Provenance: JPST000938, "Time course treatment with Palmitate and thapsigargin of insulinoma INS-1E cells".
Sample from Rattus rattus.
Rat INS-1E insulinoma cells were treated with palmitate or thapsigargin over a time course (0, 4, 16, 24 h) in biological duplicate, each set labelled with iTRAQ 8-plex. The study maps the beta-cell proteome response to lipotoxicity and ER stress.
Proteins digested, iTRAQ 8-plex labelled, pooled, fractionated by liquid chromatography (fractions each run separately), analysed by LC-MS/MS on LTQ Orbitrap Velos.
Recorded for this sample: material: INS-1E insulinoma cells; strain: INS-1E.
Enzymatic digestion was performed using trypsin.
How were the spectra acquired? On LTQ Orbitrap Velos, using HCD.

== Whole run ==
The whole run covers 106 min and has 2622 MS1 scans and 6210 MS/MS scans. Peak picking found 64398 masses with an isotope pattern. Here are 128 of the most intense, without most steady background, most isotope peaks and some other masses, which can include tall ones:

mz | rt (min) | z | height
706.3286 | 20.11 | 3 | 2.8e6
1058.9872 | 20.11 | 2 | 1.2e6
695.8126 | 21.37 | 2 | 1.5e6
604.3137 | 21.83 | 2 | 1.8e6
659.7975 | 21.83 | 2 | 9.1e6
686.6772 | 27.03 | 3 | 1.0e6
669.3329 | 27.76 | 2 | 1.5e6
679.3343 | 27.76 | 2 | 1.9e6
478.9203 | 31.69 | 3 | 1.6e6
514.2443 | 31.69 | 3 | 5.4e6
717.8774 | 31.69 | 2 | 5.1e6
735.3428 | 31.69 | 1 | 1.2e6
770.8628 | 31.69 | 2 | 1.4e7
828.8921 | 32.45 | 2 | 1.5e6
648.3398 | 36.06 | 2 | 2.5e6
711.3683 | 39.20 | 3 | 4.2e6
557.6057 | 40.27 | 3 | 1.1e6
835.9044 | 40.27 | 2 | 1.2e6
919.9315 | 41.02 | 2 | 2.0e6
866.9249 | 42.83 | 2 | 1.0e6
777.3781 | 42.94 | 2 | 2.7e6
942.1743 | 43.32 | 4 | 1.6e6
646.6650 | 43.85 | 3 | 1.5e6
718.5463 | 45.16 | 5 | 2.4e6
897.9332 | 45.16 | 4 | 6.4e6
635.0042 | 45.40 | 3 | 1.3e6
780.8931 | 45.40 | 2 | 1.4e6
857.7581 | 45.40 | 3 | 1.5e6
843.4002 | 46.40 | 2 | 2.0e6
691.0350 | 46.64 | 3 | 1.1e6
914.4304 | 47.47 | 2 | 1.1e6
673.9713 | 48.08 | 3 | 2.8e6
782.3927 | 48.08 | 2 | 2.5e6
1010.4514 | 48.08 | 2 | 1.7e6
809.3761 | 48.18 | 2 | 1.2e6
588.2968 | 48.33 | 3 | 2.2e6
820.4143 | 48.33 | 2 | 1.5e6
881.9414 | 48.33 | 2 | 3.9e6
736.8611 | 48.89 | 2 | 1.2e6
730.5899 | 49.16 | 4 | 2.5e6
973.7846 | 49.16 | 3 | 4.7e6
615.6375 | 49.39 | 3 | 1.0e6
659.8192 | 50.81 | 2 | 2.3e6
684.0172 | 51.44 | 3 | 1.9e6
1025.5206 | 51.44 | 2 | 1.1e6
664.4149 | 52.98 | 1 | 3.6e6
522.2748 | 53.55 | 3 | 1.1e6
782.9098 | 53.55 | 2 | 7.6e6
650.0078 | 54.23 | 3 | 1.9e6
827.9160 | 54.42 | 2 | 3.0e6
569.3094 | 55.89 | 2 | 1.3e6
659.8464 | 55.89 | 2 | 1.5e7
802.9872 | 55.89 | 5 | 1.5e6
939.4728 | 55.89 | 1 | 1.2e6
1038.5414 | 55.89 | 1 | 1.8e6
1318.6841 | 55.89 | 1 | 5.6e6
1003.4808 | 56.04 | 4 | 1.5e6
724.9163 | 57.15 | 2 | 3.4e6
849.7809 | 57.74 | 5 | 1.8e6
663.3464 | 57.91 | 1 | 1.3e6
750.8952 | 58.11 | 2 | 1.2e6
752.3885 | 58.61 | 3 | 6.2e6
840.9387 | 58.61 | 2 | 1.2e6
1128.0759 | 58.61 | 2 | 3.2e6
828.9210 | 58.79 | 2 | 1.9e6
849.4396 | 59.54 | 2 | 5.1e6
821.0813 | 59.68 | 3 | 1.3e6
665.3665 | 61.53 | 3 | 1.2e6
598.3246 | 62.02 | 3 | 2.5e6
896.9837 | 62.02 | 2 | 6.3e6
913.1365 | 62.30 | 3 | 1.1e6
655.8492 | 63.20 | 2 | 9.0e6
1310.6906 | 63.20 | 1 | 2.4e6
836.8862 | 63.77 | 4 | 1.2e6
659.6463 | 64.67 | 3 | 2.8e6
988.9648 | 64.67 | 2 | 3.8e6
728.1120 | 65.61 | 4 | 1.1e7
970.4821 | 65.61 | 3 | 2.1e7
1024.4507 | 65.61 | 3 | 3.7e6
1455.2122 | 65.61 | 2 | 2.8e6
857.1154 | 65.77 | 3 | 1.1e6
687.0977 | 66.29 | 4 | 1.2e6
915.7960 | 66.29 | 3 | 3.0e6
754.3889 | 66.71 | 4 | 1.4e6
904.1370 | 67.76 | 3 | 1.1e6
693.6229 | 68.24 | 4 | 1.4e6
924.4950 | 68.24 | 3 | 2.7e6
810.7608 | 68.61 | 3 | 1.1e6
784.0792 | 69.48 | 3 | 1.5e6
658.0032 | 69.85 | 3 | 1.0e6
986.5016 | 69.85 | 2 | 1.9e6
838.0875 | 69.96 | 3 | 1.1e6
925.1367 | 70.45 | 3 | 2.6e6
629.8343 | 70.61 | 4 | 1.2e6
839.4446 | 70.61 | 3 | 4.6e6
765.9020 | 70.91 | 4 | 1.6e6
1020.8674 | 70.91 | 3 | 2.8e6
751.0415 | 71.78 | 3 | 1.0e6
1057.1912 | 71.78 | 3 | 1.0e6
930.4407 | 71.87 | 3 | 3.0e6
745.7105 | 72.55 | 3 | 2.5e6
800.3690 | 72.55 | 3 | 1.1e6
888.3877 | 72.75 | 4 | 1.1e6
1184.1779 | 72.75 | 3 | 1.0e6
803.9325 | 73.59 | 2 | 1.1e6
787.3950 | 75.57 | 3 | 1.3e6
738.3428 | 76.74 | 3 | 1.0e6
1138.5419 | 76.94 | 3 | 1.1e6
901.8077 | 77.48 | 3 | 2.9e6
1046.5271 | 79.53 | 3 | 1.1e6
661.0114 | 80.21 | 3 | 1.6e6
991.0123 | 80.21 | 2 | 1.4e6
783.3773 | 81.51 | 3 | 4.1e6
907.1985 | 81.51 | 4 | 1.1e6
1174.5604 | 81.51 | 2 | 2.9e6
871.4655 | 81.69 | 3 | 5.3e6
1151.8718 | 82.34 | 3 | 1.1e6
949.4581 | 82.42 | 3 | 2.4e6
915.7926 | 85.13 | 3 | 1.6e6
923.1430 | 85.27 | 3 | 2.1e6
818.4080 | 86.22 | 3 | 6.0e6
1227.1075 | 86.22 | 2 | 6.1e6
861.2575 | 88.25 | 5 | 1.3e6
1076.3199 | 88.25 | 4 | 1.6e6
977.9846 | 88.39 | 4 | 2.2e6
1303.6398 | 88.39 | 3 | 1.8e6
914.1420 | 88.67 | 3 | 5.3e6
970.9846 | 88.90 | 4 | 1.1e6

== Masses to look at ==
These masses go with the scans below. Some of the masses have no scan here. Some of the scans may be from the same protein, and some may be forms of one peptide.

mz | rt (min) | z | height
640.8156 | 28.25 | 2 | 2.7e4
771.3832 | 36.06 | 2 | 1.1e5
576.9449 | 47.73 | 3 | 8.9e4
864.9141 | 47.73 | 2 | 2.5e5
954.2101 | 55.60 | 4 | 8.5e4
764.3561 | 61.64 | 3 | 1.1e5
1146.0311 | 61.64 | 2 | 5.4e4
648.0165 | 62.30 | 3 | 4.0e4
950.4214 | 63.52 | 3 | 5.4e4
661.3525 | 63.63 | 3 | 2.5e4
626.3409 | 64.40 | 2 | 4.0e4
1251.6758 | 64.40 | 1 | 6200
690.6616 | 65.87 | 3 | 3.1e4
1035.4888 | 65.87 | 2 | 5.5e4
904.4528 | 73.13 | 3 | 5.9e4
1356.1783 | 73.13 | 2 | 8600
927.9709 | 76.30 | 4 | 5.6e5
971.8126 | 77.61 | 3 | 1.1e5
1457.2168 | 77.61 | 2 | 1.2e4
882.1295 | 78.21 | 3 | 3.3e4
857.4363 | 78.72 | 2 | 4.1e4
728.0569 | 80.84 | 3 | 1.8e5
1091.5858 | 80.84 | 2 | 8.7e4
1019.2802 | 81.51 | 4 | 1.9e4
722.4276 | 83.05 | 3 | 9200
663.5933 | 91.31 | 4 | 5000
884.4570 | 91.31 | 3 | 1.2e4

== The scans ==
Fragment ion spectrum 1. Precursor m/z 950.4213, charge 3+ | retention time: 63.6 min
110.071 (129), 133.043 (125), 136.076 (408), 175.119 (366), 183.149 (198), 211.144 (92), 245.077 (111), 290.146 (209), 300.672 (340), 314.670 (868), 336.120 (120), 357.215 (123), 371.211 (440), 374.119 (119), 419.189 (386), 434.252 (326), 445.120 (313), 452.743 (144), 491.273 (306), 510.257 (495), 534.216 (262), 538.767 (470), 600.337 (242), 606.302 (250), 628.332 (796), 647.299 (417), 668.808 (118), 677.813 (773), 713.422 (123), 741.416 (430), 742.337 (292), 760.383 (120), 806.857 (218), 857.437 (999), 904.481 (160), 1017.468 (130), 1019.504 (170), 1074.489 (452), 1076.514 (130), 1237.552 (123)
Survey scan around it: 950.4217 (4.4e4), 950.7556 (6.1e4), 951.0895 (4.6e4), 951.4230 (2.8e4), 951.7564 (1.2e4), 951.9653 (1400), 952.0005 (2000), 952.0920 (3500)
Peptide: (+304.21)-EGHLYDGYDEEYGC(+57.02)PILDEDR (prob. 99%)
Peak assignments: 175.119 -> y1; 290.146 -> y2; 419.189 -> y3; 534.216 -> y4; 647.299 -> y5; 760.383 -> y6; 857.437 -> y7; 1017.468 -> y8; 1074.489 -> y9; 1237.552 -> y10; 434.252 -> b1; 491.273 -> b2; 628.332 -> b3; 314.670 -> b3++; 741.416 -> b4; 371.211 -> b4++; 904.481 -> b5; 452.743 -> b5++; 1019.504 -> b6; 510.257 -> b6++; 1076.514 -> b7; 538.767 -> b7++; 677.813 -> b9++; 742.337 -> b10++; 806.857 -> b11++; 668.808 -> b9-H2O++; 600.337 -> a3; 713.422 -> a4; 183.149 -> int. PI-CO; 211.144 -> int. PI; 245.077 -> int. DE; 336.120 -> int. YDG; 374.119 -> int. DEE; 110.071 -> imm(H); 133.043 -> imm(C(cam)); 136.076 -> imm(Y)

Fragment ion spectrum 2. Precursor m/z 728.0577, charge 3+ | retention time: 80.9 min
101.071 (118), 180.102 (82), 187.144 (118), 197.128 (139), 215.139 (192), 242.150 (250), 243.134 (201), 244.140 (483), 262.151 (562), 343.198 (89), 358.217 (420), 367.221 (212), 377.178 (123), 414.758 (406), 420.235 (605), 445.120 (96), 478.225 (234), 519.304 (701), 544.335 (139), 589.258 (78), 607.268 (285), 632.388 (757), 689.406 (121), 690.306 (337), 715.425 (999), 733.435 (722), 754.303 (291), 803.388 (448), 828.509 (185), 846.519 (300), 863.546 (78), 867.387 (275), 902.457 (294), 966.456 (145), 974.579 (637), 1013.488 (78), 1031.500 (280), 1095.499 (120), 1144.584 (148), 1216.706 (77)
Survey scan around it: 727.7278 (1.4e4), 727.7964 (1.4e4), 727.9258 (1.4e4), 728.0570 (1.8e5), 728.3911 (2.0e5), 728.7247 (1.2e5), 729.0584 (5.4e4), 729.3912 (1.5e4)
Peptide: (+304.21)-DVLTLQLEVLM(+15.99)ETDSR (prob. 99%)
Peak assignments: 262.151 -> y2; 377.178 -> y3; 478.225 -> y4; 607.268 -> y5; 754.303 -> y6; 867.387 -> y7; 966.456 -> y8; 1095.499 -> y9; 420.235 -> b1; 519.304 -> b2; 632.388 -> b3; 733.435 -> b4; 846.519 -> b5; 974.579 -> b6; 1216.706 -> b8; 244.140 -> y2-H2O; 589.258 -> y5-H2O; 690.306 -> y6-CH4SO; 803.388 -> y7-CH4SO; 902.457 -> y8-CH4SO; 1031.500 -> y9-CH4SO; 1144.584 -> y10-CH4SO; 715.425 -> b4-H2O; 828.509 -> b5-H2O; 187.144 -> int. LT-CO; 197.128 -> int. LT-H2O; 215.139 -> int. LT; 242.150 -> int. LQ; 243.134 -> int. LE; 343.198 -> int. TLQ; 101.071 -> imm(Q)

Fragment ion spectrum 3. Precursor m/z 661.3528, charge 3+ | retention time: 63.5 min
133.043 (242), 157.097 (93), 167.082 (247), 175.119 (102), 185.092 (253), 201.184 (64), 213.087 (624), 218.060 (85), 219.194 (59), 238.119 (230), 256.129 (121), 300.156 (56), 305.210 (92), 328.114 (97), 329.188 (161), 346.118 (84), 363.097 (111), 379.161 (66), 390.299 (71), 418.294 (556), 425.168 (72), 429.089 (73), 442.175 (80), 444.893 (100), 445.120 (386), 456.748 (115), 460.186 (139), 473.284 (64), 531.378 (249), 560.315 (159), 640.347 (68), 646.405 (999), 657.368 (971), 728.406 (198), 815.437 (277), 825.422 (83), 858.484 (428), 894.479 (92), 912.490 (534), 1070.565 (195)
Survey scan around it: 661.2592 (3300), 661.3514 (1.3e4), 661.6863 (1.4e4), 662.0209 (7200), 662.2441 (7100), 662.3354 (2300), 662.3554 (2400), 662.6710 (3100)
Peptide: (+304.21)-LLDPDPDPSAPSALNR (prob. 99%)
Peak assignments: 175.119 -> y1; 473.284 -> y4; 560.315 -> y5; 657.368 -> y6; 329.188 -> y6++; 728.406 -> y7; 815.437 -> y8; 912.490 -> y9; 456.748 -> y9++; 418.294 -> b1; 531.378 -> b2; 646.405 -> b3; 858.484 -> b5; 1070.565 -> b7; 640.347 -> y6-NH3; 894.479 -> y9-H2O; 390.299 -> a1; 157.097 -> int. PS-CO; 167.082 -> int. PS-H2O; 185.092 -> int. PS; 213.087 -> int. DP; 238.119 -> int. PSA-H2O; 256.129 -> int. PSA; 328.114 -> int. DPD; 425.168 -> int. DPDP; 305.210 -> cleaved tag

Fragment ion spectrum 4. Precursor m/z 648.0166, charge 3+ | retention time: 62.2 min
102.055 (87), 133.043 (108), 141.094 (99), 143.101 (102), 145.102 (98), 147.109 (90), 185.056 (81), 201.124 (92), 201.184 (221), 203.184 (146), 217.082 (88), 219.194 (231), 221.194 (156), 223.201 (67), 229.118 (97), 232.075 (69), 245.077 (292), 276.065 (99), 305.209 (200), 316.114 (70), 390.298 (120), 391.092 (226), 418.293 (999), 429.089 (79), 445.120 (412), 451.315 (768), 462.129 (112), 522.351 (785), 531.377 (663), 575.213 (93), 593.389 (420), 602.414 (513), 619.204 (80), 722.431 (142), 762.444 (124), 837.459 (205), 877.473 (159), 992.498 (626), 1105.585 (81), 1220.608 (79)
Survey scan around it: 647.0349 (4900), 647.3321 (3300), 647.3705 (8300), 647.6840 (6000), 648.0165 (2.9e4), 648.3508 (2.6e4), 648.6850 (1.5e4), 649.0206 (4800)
Peptide: (+304.21)-ILAC(+57.02)DDLDEAAK(+304.21) (prob. 99%)
Peak assignments: 451.315 -> y1; 522.351 -> y2; 593.389 -> y3; 722.431 -> y4; 837.459 -> y5; 418.293 -> b1; 531.377 -> b2; 602.414 -> b3; 762.444 -> b4; 877.473 -> b5; 992.498 -> b6; 1105.585 -> b7; 1220.608 -> b8; 390.298 -> a1; 201.124 -> int. DL-CO; 217.082 -> int. DE-CO; 229.118 -> int. DL; 232.075 -> int. AC(+57.02); 245.077 -> int. DE; 276.065 -> int. C(+57.02)D; 316.114 -> int. DEA; 391.092 -> int. C(+57.02)DD; 462.129 -> int. AC(+57.02)DD; 102.055 -> imm(E); 133.043 -> imm(C(cam)); 305.209 -> cleaved tag

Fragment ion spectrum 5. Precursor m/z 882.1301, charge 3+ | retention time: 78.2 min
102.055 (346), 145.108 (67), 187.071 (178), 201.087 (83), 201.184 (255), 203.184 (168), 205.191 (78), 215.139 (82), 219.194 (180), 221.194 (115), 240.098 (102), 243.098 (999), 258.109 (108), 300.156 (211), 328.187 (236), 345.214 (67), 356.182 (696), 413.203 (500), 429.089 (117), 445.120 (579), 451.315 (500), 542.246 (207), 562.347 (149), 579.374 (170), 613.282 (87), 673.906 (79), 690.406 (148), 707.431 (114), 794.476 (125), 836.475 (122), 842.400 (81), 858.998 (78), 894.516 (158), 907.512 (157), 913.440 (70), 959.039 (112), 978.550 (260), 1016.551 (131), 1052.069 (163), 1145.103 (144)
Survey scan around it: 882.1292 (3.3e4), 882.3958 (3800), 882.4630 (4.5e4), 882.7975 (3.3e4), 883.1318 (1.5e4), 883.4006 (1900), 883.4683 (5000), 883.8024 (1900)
Peptide: (+42.01)-AELGEADEAELQRLVAAEQQK(+304.21) (prob. 99%)
Peak assignments: 451.315 -> y1; 579.374 -> y2; 707.431 -> y3; 836.475 -> y4; 907.512 -> y5; 978.550 -> y6; 673.906 -> y9++; 794.476 -> y11++; 858.998 -> y12++; 894.516 -> y13++; 959.039 -> y14++; 1016.551 -> y15++; 1052.069 -> y16++; 1145.103 -> y18++; 243.098 -> b2; 356.182 -> b3; 413.203 -> b4; 542.246 -> b5; 613.282 -> b6; 562.347 -> y2-NH3; 690.406 -> y3-NH3; 328.187 -> a3; 187.071 -> int. GE; 201.087 -> int. EA; 240.098 -> int. EQ-H2O; 258.109 -> int. EQ; 300.156 -> int. ELG; 102.055 -> imm(E)

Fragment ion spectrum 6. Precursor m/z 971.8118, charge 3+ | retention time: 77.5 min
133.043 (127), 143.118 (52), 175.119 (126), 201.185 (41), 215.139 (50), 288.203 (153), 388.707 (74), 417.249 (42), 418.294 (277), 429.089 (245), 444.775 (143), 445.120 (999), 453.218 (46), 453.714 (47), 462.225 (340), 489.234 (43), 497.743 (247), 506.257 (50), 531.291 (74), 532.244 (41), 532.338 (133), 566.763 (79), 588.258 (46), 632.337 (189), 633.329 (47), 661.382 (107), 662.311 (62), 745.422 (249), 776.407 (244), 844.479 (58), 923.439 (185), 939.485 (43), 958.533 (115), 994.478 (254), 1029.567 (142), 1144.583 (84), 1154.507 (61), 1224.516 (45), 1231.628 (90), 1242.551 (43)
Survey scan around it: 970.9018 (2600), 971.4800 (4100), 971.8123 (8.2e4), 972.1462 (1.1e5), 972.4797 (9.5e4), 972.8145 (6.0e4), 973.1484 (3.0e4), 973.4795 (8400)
Peptide: (+304.21)-LNEDM(+15.99)AC(+57.02)SVAGITSDANVLTNELR (prob. 99%)
Peak assignments: 175.119 -> y1; 288.203 -> y2; 417.249 -> y3; 531.291 -> y4; 632.337 -> y5; 745.422 -> y6; 844.479 -> y7; 958.533 -> y8; 1029.567 -> y9; 1144.583 -> y10; 1231.628 -> y11; 418.294 -> b1; 532.338 -> b2; 661.382 -> b3; 776.407 -> b4; 923.439 -> b5; 994.478 -> b6; 1154.507 -> b7; 1224.516 -> b8-NH3; 215.139 -> int. IT; 133.043 -> imm(C(cam)); 633.329 -> y5 isotope

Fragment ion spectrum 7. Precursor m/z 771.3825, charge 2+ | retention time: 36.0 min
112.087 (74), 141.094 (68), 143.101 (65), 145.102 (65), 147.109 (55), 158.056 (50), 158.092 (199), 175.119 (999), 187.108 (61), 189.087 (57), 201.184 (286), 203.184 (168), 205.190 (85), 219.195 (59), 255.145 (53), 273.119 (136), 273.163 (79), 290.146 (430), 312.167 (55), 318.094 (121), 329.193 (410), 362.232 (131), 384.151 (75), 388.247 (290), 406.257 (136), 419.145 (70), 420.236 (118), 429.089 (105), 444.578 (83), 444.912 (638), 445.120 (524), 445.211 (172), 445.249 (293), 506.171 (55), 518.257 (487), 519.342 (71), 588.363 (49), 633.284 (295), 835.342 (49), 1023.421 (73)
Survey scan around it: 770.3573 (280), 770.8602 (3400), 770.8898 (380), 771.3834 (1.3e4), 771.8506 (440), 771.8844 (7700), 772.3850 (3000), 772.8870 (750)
Peptide: (+304.21)-TLSTSDDVEDR (prob. 99%)
Peak assignments: 175.119 -> y1; 290.146 -> y2; 518.257 -> y4; 633.284 -> y5; 835.342 -> y7; 1023.421 -> y9; 406.257 -> b1; 519.342 -> b2; 158.092 -> y1-NH3; 273.119 -> y2-NH3; 588.363 -> b3-H2O; 189.087 -> int. ST; 318.094 -> int. SDD; 419.145 -> int. TSDD; 112.087 -> imm(R-NH3)

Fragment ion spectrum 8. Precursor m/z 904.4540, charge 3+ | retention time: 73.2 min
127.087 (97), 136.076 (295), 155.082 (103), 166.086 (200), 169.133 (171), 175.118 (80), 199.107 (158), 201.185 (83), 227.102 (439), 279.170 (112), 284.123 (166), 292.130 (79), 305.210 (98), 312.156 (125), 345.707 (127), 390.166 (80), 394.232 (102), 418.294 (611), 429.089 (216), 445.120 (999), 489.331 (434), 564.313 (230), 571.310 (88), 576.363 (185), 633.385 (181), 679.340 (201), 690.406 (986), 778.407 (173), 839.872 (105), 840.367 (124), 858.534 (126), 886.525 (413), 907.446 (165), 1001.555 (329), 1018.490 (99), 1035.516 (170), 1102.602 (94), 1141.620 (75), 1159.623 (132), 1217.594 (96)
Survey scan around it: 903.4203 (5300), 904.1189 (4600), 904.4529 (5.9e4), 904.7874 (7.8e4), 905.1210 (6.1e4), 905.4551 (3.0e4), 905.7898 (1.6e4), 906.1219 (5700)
Peptide: (+304.21)-LASGGPVDTGPEYQQEVDRELF (prob. 99%)
Peak assignments: 166.086 -> y1; 279.170 -> y2; 564.313 -> y4; 679.340 -> y5; 778.407 -> y6; 907.446 -> y7; 1035.516 -> y8; 418.294 -> b1; 489.331 -> b2; 576.363 -> b3; 633.385 -> b4; 690.406 -> b5; 886.525 -> b7; 1001.555 -> b8; 1102.602 -> b9; 1159.623 -> b10; 1018.490 -> y8-NH3; 1141.620 -> b10-H2O; 858.534 -> a7; 127.087 -> int. GP-CO; 155.082 -> int. GP; 199.107 -> int. PE-CO; 227.102 -> int. PE; 284.123 -> int. GPE; 292.130 -> int. YQ; 312.156 -> int. PVD; 390.166 -> int. PEY; 136.076 -> imm(Y); 305.210 -> cleaved tag

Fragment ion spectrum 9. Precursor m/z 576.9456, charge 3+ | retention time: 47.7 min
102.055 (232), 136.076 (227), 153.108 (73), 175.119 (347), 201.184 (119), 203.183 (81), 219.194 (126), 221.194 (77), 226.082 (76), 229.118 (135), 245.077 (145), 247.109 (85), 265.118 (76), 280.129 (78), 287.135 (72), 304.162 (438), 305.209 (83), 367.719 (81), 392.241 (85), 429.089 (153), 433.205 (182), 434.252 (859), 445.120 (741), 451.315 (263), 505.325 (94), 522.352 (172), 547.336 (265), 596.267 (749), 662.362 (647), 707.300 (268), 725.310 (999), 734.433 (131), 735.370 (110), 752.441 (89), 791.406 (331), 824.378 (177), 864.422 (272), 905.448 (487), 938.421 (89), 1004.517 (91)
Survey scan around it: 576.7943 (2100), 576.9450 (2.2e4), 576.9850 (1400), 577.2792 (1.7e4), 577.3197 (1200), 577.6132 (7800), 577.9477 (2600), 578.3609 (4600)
Peptide: (+304.21)-ELDENVEYEER (prob. 99%)
Peak assignments: 175.119 -> y1; 304.162 -> y2; 433.205 -> y3; 596.267 -> y4; 725.310 -> y5; 824.378 -> y6; 938.421 -> y7; 434.252 -> b1; 547.336 -> b2; 662.362 -> b3; 791.406 -> b4; 905.448 -> b5; 1004.517 -> b6; 287.135 -> y2-NH3; 707.300 -> y5-H2O; 229.118 -> int. LD; 245.077 -> int. DE; 102.055 -> imm(E); 136.076 -> imm(Y); 305.209 -> cleaved tag

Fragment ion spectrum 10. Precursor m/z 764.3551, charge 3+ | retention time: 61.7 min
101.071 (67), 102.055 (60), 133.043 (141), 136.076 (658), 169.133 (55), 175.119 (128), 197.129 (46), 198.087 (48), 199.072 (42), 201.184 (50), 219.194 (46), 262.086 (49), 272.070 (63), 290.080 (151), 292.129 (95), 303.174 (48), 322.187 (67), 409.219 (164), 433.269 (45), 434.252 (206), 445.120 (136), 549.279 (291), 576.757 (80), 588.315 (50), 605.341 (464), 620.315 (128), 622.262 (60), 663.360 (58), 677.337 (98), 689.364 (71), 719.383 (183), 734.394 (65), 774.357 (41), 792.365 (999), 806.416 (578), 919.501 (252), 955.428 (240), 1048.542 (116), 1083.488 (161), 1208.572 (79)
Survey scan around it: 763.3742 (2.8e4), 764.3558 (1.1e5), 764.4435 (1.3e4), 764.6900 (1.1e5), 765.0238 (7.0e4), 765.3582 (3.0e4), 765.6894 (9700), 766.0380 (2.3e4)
Peptide: (+304.21)-EDAGDYQC(+57.02)EISNPVSFR (prob. 99%)
Peak assignments: 175.119 -> y1; 322.187 -> y2; 409.219 -> y3; 605.341 -> y5; 303.174 -> y5++; 719.383 -> y6; 806.416 -> y7; 919.501 -> y8; 1048.542 -> y9; 1208.572 -> y10; 434.252 -> b1; 549.279 -> b2; 620.315 -> b3; 677.337 -> b4; 792.365 -> b5; 955.428 -> b6; 1083.488 -> b7; 588.315 -> y5-NH3; 774.357 -> b5-H2O; 169.133 -> int. PV-CO; 197.129 -> int. PV; 262.086 -> int. C(+57.02)E-CO; 272.070 -> int. C(+57.02)E-H2O; 290.080 -> int. C(+57.02)E; 292.129 -> int. YQ; 101.071 -> imm(Q); 102.055 -> imm(E); 133.043 -> imm(C(cam)); 136.076 -> imm(Y)

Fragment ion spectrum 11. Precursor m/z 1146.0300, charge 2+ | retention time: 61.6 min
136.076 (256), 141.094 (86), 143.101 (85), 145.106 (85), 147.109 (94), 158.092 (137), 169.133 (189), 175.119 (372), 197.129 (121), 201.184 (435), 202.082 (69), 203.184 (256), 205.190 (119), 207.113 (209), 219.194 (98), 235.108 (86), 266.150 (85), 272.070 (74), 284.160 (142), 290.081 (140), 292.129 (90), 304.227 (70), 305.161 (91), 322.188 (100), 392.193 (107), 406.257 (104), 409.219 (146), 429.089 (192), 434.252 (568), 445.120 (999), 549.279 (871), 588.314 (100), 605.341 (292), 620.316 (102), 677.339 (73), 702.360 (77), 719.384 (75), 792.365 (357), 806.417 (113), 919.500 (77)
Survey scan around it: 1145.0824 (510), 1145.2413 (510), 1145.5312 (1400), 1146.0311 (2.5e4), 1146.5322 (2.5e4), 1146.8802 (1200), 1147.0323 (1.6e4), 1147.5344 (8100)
Same neutral mass as scan 10, in a different charge state and at about the same time. Shared peaks include scan 10's b5, y1, y2, y3, y5, y6, y7 and y8.
Peptide: (+304.21)-EDAGDYQC(+57.02)EISNPVSFR (prob. 99%)
Peak assignments: 175.119 -> y1; 322.188 -> y2; 409.219 -> y3; 605.341 -> y5; 719.384 -> y6; 806.417 -> y7; 919.500 -> y8; 434.252 -> b1; 549.279 -> b2; 620.316 -> b3; 677.339 -> b4; 792.365 -> b5; 158.092 -> y1-NH3; 305.161 -> y2-NH3; 392.193 -> y3-NH3; 588.314 -> y5-NH3; 702.360 -> y6-NH3; 406.257 -> a1; 169.133 -> int. PV-CO; 197.129 -> int. PV; 202.082 -> int. SN; 207.113 -> int. SF-CO; 235.108 -> int. SF; 266.150 -> int. PVS-H2O; 272.070 -> int. C(+57.02)E-H2O; 284.160 -> int. PVS; 290.081 -> int. C(+57.02)E; 292.129 -> int. YQ; 136.076 -> imm(Y)

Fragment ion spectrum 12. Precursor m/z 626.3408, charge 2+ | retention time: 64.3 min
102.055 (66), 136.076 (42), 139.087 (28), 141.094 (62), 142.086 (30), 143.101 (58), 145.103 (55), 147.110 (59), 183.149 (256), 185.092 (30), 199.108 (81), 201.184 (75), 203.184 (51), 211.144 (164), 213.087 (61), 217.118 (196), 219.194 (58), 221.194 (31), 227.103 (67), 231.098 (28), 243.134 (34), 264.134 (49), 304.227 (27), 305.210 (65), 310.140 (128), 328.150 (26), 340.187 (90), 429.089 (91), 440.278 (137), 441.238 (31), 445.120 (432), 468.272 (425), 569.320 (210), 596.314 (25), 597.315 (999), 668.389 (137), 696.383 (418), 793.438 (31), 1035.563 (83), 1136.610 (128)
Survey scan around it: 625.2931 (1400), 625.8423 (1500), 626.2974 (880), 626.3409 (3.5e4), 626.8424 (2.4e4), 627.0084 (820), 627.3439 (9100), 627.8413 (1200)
Peptide: (+304.21)-YEVPLETP (prob. 99%)
Peak assignments: 217.118 -> y2; 468.272 -> b1; 597.315 -> b2; 696.383 -> b3; 793.438 -> b4; 1035.563 -> b6; 1136.610 -> b7; 199.108 -> y2-H2O; 328.150 -> y3-H2O; 441.238 -> y4-H2O; 440.278 -> a1; 569.320 -> a2; 668.389 -> a3; 183.149 -> int. PL-CO; 211.144 -> int. PL; 213.087 -> int. ET-H2O; 231.098 -> int. ET; 243.134 -> int. LE; 340.187 -> int. PLE; 102.055 -> imm(E); 136.076 -> imm(Y); 305.210 -> cleaved tag

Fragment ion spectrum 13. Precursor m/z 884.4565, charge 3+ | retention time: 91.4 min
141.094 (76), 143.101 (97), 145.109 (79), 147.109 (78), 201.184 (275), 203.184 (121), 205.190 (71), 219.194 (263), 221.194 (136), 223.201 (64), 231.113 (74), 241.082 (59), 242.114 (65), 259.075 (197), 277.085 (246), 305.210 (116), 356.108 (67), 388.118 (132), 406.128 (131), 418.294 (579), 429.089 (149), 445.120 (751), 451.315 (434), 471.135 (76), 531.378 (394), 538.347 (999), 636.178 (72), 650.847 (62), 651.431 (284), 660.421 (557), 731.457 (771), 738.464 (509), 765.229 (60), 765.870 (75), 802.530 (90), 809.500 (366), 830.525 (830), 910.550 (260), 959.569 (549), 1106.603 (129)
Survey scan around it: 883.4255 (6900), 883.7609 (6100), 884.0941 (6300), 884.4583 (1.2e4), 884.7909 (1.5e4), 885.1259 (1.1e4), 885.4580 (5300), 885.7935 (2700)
Peptide: (+304.21)-LLEAVEM(+15.99)EEDDFTASLSK(+304.21) (prob. 99%)
Peak assignments: 451.315 -> y1; 538.347 -> y2; 651.431 -> y3; 738.464 -> y4; 809.500 -> y5; 910.550 -> y6; 418.294 -> b1; 531.378 -> b2; 660.421 -> b3; 731.457 -> b4; 830.525 -> b5; 959.569 -> b6; 1106.603 -> b7; 802.530 -> a5; 259.075 -> int. EM(+15.99)-H2O; 277.085 -> int. EM(+15.99); 388.118 -> int. EM(+15.99)E-H2O; 406.128 -> int. EM(+15.99)E; 305.210 -> cleaved tag

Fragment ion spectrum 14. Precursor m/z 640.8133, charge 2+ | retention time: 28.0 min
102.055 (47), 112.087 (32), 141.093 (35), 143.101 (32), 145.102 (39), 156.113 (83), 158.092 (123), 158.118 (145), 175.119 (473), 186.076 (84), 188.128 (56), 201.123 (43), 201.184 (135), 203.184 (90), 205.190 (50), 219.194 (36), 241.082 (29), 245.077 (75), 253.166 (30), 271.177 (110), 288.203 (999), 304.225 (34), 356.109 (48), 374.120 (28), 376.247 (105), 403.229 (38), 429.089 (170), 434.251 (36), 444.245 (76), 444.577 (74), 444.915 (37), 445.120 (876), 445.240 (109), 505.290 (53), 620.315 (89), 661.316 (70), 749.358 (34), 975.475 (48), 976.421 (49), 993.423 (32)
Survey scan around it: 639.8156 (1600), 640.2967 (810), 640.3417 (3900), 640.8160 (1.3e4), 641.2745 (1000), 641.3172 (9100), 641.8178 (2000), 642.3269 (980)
Peptide: (+304.21)-AEDEEDIR (prob. 99%)
Peak assignments: 175.119 -> y1; 288.203 -> y2; 403.229 -> y3; 661.316 -> y5; 376.247 -> b1; 505.290 -> b2; 620.315 -> b3; 749.358 -> b4; 993.423 -> b6; 158.092 -> y1-NH3; 271.177 -> y2-NH3; 245.077 -> int. ED; 356.109 -> int. EDE-H2O; 374.120 -> int. EDE; 102.055 -> imm(E); 112.087 -> imm(R-NH3)

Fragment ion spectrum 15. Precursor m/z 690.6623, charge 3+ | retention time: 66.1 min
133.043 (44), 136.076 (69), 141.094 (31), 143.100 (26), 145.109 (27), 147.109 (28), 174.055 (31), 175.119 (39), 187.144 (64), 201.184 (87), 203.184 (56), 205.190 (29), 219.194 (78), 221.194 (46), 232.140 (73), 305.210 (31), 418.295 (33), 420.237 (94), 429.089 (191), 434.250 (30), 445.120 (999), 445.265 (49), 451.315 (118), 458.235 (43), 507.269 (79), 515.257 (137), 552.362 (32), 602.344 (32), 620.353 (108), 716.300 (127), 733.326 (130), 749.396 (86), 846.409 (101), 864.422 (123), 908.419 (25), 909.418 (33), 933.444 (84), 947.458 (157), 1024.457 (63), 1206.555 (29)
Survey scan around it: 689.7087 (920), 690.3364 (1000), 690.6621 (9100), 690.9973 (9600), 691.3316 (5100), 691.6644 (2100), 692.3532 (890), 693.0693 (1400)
Peptide: (+304.21)-DSLEDC(+57.02)VTIW(+31.99)GPEGR (prob. 90%)
Peak assignments: 175.119 -> y1; 232.140 -> y2; 458.235 -> y4; 515.257 -> y5; 733.326 -> y6; 846.409 -> y7; 947.458 -> y8; 1206.555 -> y10; 420.237 -> b1; 507.269 -> b2; 620.353 -> b3; 749.396 -> b4; 864.422 -> b5; 1024.457 -> b6; 716.300 -> y6-NH3; 602.344 -> b3-H2O; 133.043 -> imm(C(cam)); 305.210 -> cleaved tag

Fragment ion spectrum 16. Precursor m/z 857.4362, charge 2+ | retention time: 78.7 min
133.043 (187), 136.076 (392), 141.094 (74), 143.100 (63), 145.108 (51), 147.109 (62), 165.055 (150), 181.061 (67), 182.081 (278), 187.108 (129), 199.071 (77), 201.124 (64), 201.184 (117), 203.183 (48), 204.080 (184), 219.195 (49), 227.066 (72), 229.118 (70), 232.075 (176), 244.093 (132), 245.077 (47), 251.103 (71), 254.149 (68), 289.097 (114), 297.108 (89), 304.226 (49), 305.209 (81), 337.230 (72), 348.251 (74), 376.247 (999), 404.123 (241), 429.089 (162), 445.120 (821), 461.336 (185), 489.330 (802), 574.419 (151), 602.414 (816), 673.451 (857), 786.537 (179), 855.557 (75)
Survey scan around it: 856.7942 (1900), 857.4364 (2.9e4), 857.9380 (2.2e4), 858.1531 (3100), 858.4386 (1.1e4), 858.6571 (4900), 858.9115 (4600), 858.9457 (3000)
Peptide: (+304.21)-ALLAIC(+57.02)AGDVEDY (prob. 99%)
Peak assignments: 182.081 -> y1; 297.108 -> y2; 376.247 -> b1; 489.330 -> b2; 602.414 -> b3; 673.451 -> b4; 786.537 -> b5; 348.251 -> a1; 461.336 -> a2; 574.419 -> a3; 201.124 -> int. VE-CO; 204.080 -> int. C(+57.02)A-CO; 227.066 -> int. ED-H2O; 229.118 -> int. VE; 232.075 -> int. C(+57.02)A; 244.093 -> int. AGD; 245.077 -> int. ED; 289.097 -> int. C(+57.02)AG; 404.123 -> int. C(+57.02)AGD; 133.043 -> imm(C(cam)); 136.076 -> imm(Y); 305.209 -> cleaved tag

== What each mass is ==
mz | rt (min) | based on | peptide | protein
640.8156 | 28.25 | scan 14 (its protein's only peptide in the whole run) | (+304.21)-AEDEEDIR | Srcap (rests on one peptide)
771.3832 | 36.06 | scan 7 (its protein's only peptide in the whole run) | (+304.21)-TLSTSDDVEDR | Exoc4 (rests on one peptide)
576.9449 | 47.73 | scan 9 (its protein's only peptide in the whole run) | (+304.21)-ELDENVEYEER | Rbbp5 (rests on one peptide)
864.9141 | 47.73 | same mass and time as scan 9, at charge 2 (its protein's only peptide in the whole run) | (+304.21)-ELDENVEYEER | Rbbp5 (rests on one peptide)
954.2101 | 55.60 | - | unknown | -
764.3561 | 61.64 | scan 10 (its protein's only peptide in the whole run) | (+304.21)-EDAGDYQC(+57.02)EISNPVSFR | Ceacam1 (rests on one peptide)
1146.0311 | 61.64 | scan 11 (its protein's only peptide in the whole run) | (+304.21)-EDAGDYQC(+57.02)EISNPVSFR | Ceacam1 (rests on one peptide)
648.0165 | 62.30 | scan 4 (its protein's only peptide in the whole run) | (+304.21)-ILAC(+57.02)DDLDEAAK(+304.21) | Sucla2 (rests on one peptide)
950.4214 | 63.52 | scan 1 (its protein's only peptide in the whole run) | (+304.21)-EGHLYDGYDEEYGC(+57.02)PILDEDR | Ak6 (rests on one peptide)
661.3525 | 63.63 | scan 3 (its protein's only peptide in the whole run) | (+304.21)-LLDPDPDPSAPSALNR | Nacad (rests on one peptide)
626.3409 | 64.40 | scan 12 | (+304.21)-YEVPLETP | Gaa
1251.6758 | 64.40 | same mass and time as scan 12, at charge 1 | (+304.21)-YEVPLETP | Gaa
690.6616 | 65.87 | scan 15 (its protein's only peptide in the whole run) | (+304.21)-DSLEDC(+57.02)VTIW(+31.99)GPEGR | Mrc2 (rests on one peptide)
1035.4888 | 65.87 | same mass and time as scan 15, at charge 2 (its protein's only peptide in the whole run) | (+304.21)-DSLEDC(+57.02)VTIW(+31.99)GPEGR | Mrc2 (rests on one peptide)
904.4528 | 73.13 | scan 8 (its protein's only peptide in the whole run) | (+304.21)-LASGGPVDTGPEYQQEVDRELF | Atp5pf (rests on one peptide)
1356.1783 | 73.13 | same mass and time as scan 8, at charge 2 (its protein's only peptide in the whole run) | (+304.21)-LASGGPVDTGPEYQQEVDRELF | Atp5pf (rests on one peptide)
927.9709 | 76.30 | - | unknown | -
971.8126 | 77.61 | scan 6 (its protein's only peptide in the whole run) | (+304.21)-LNEDM(+15.99)AC(+57.02)SVAGITSDANVLTNELR | Psma4 (rests on one peptide)
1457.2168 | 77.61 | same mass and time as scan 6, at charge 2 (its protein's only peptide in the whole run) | (+304.21)-LNEDM(+15.99)AC(+57.02)SVAGITSDANVLTNELR | Psma4 (rests on one peptide)
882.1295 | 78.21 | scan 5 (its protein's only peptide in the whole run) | (+42.01)-AELGEADEAELQRLVAAEQQK(+304.21) | Timm8b (rests on one peptide)
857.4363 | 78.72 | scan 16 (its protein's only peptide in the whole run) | (+304.21)-ALLAIC(+57.02)AGDVEDY | Anxa10 (rests on one peptide)
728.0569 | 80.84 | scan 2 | (+304.21)-DVLTLQLEVLM(+15.99)ETDSR | Gaa
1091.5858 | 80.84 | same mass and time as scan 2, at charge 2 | (+304.21)-DVLTLQLEVLM(+15.99)ETDSR | Gaa
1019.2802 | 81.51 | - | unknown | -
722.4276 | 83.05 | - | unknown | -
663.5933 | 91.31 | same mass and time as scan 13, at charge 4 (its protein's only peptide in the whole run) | (+304.21)-LLEAVEM(+15.99)EEDDFTASLSK(+304.21) | Cacna2d1 (rests on one peptide)
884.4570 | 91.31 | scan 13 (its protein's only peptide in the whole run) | (+304.21)-LLEAVEM(+15.99)EEDDFTASLSK(+304.21) | Cacna2d1 (rests on one peptide)

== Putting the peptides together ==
- Scans 2 and 12: 2 peptides of Lysosomal alpha-glucosidase (Gaa, Q6P7A9, Rattus norvegicus). These scans cover residues 163-178 and 191-198 of its 953 residues.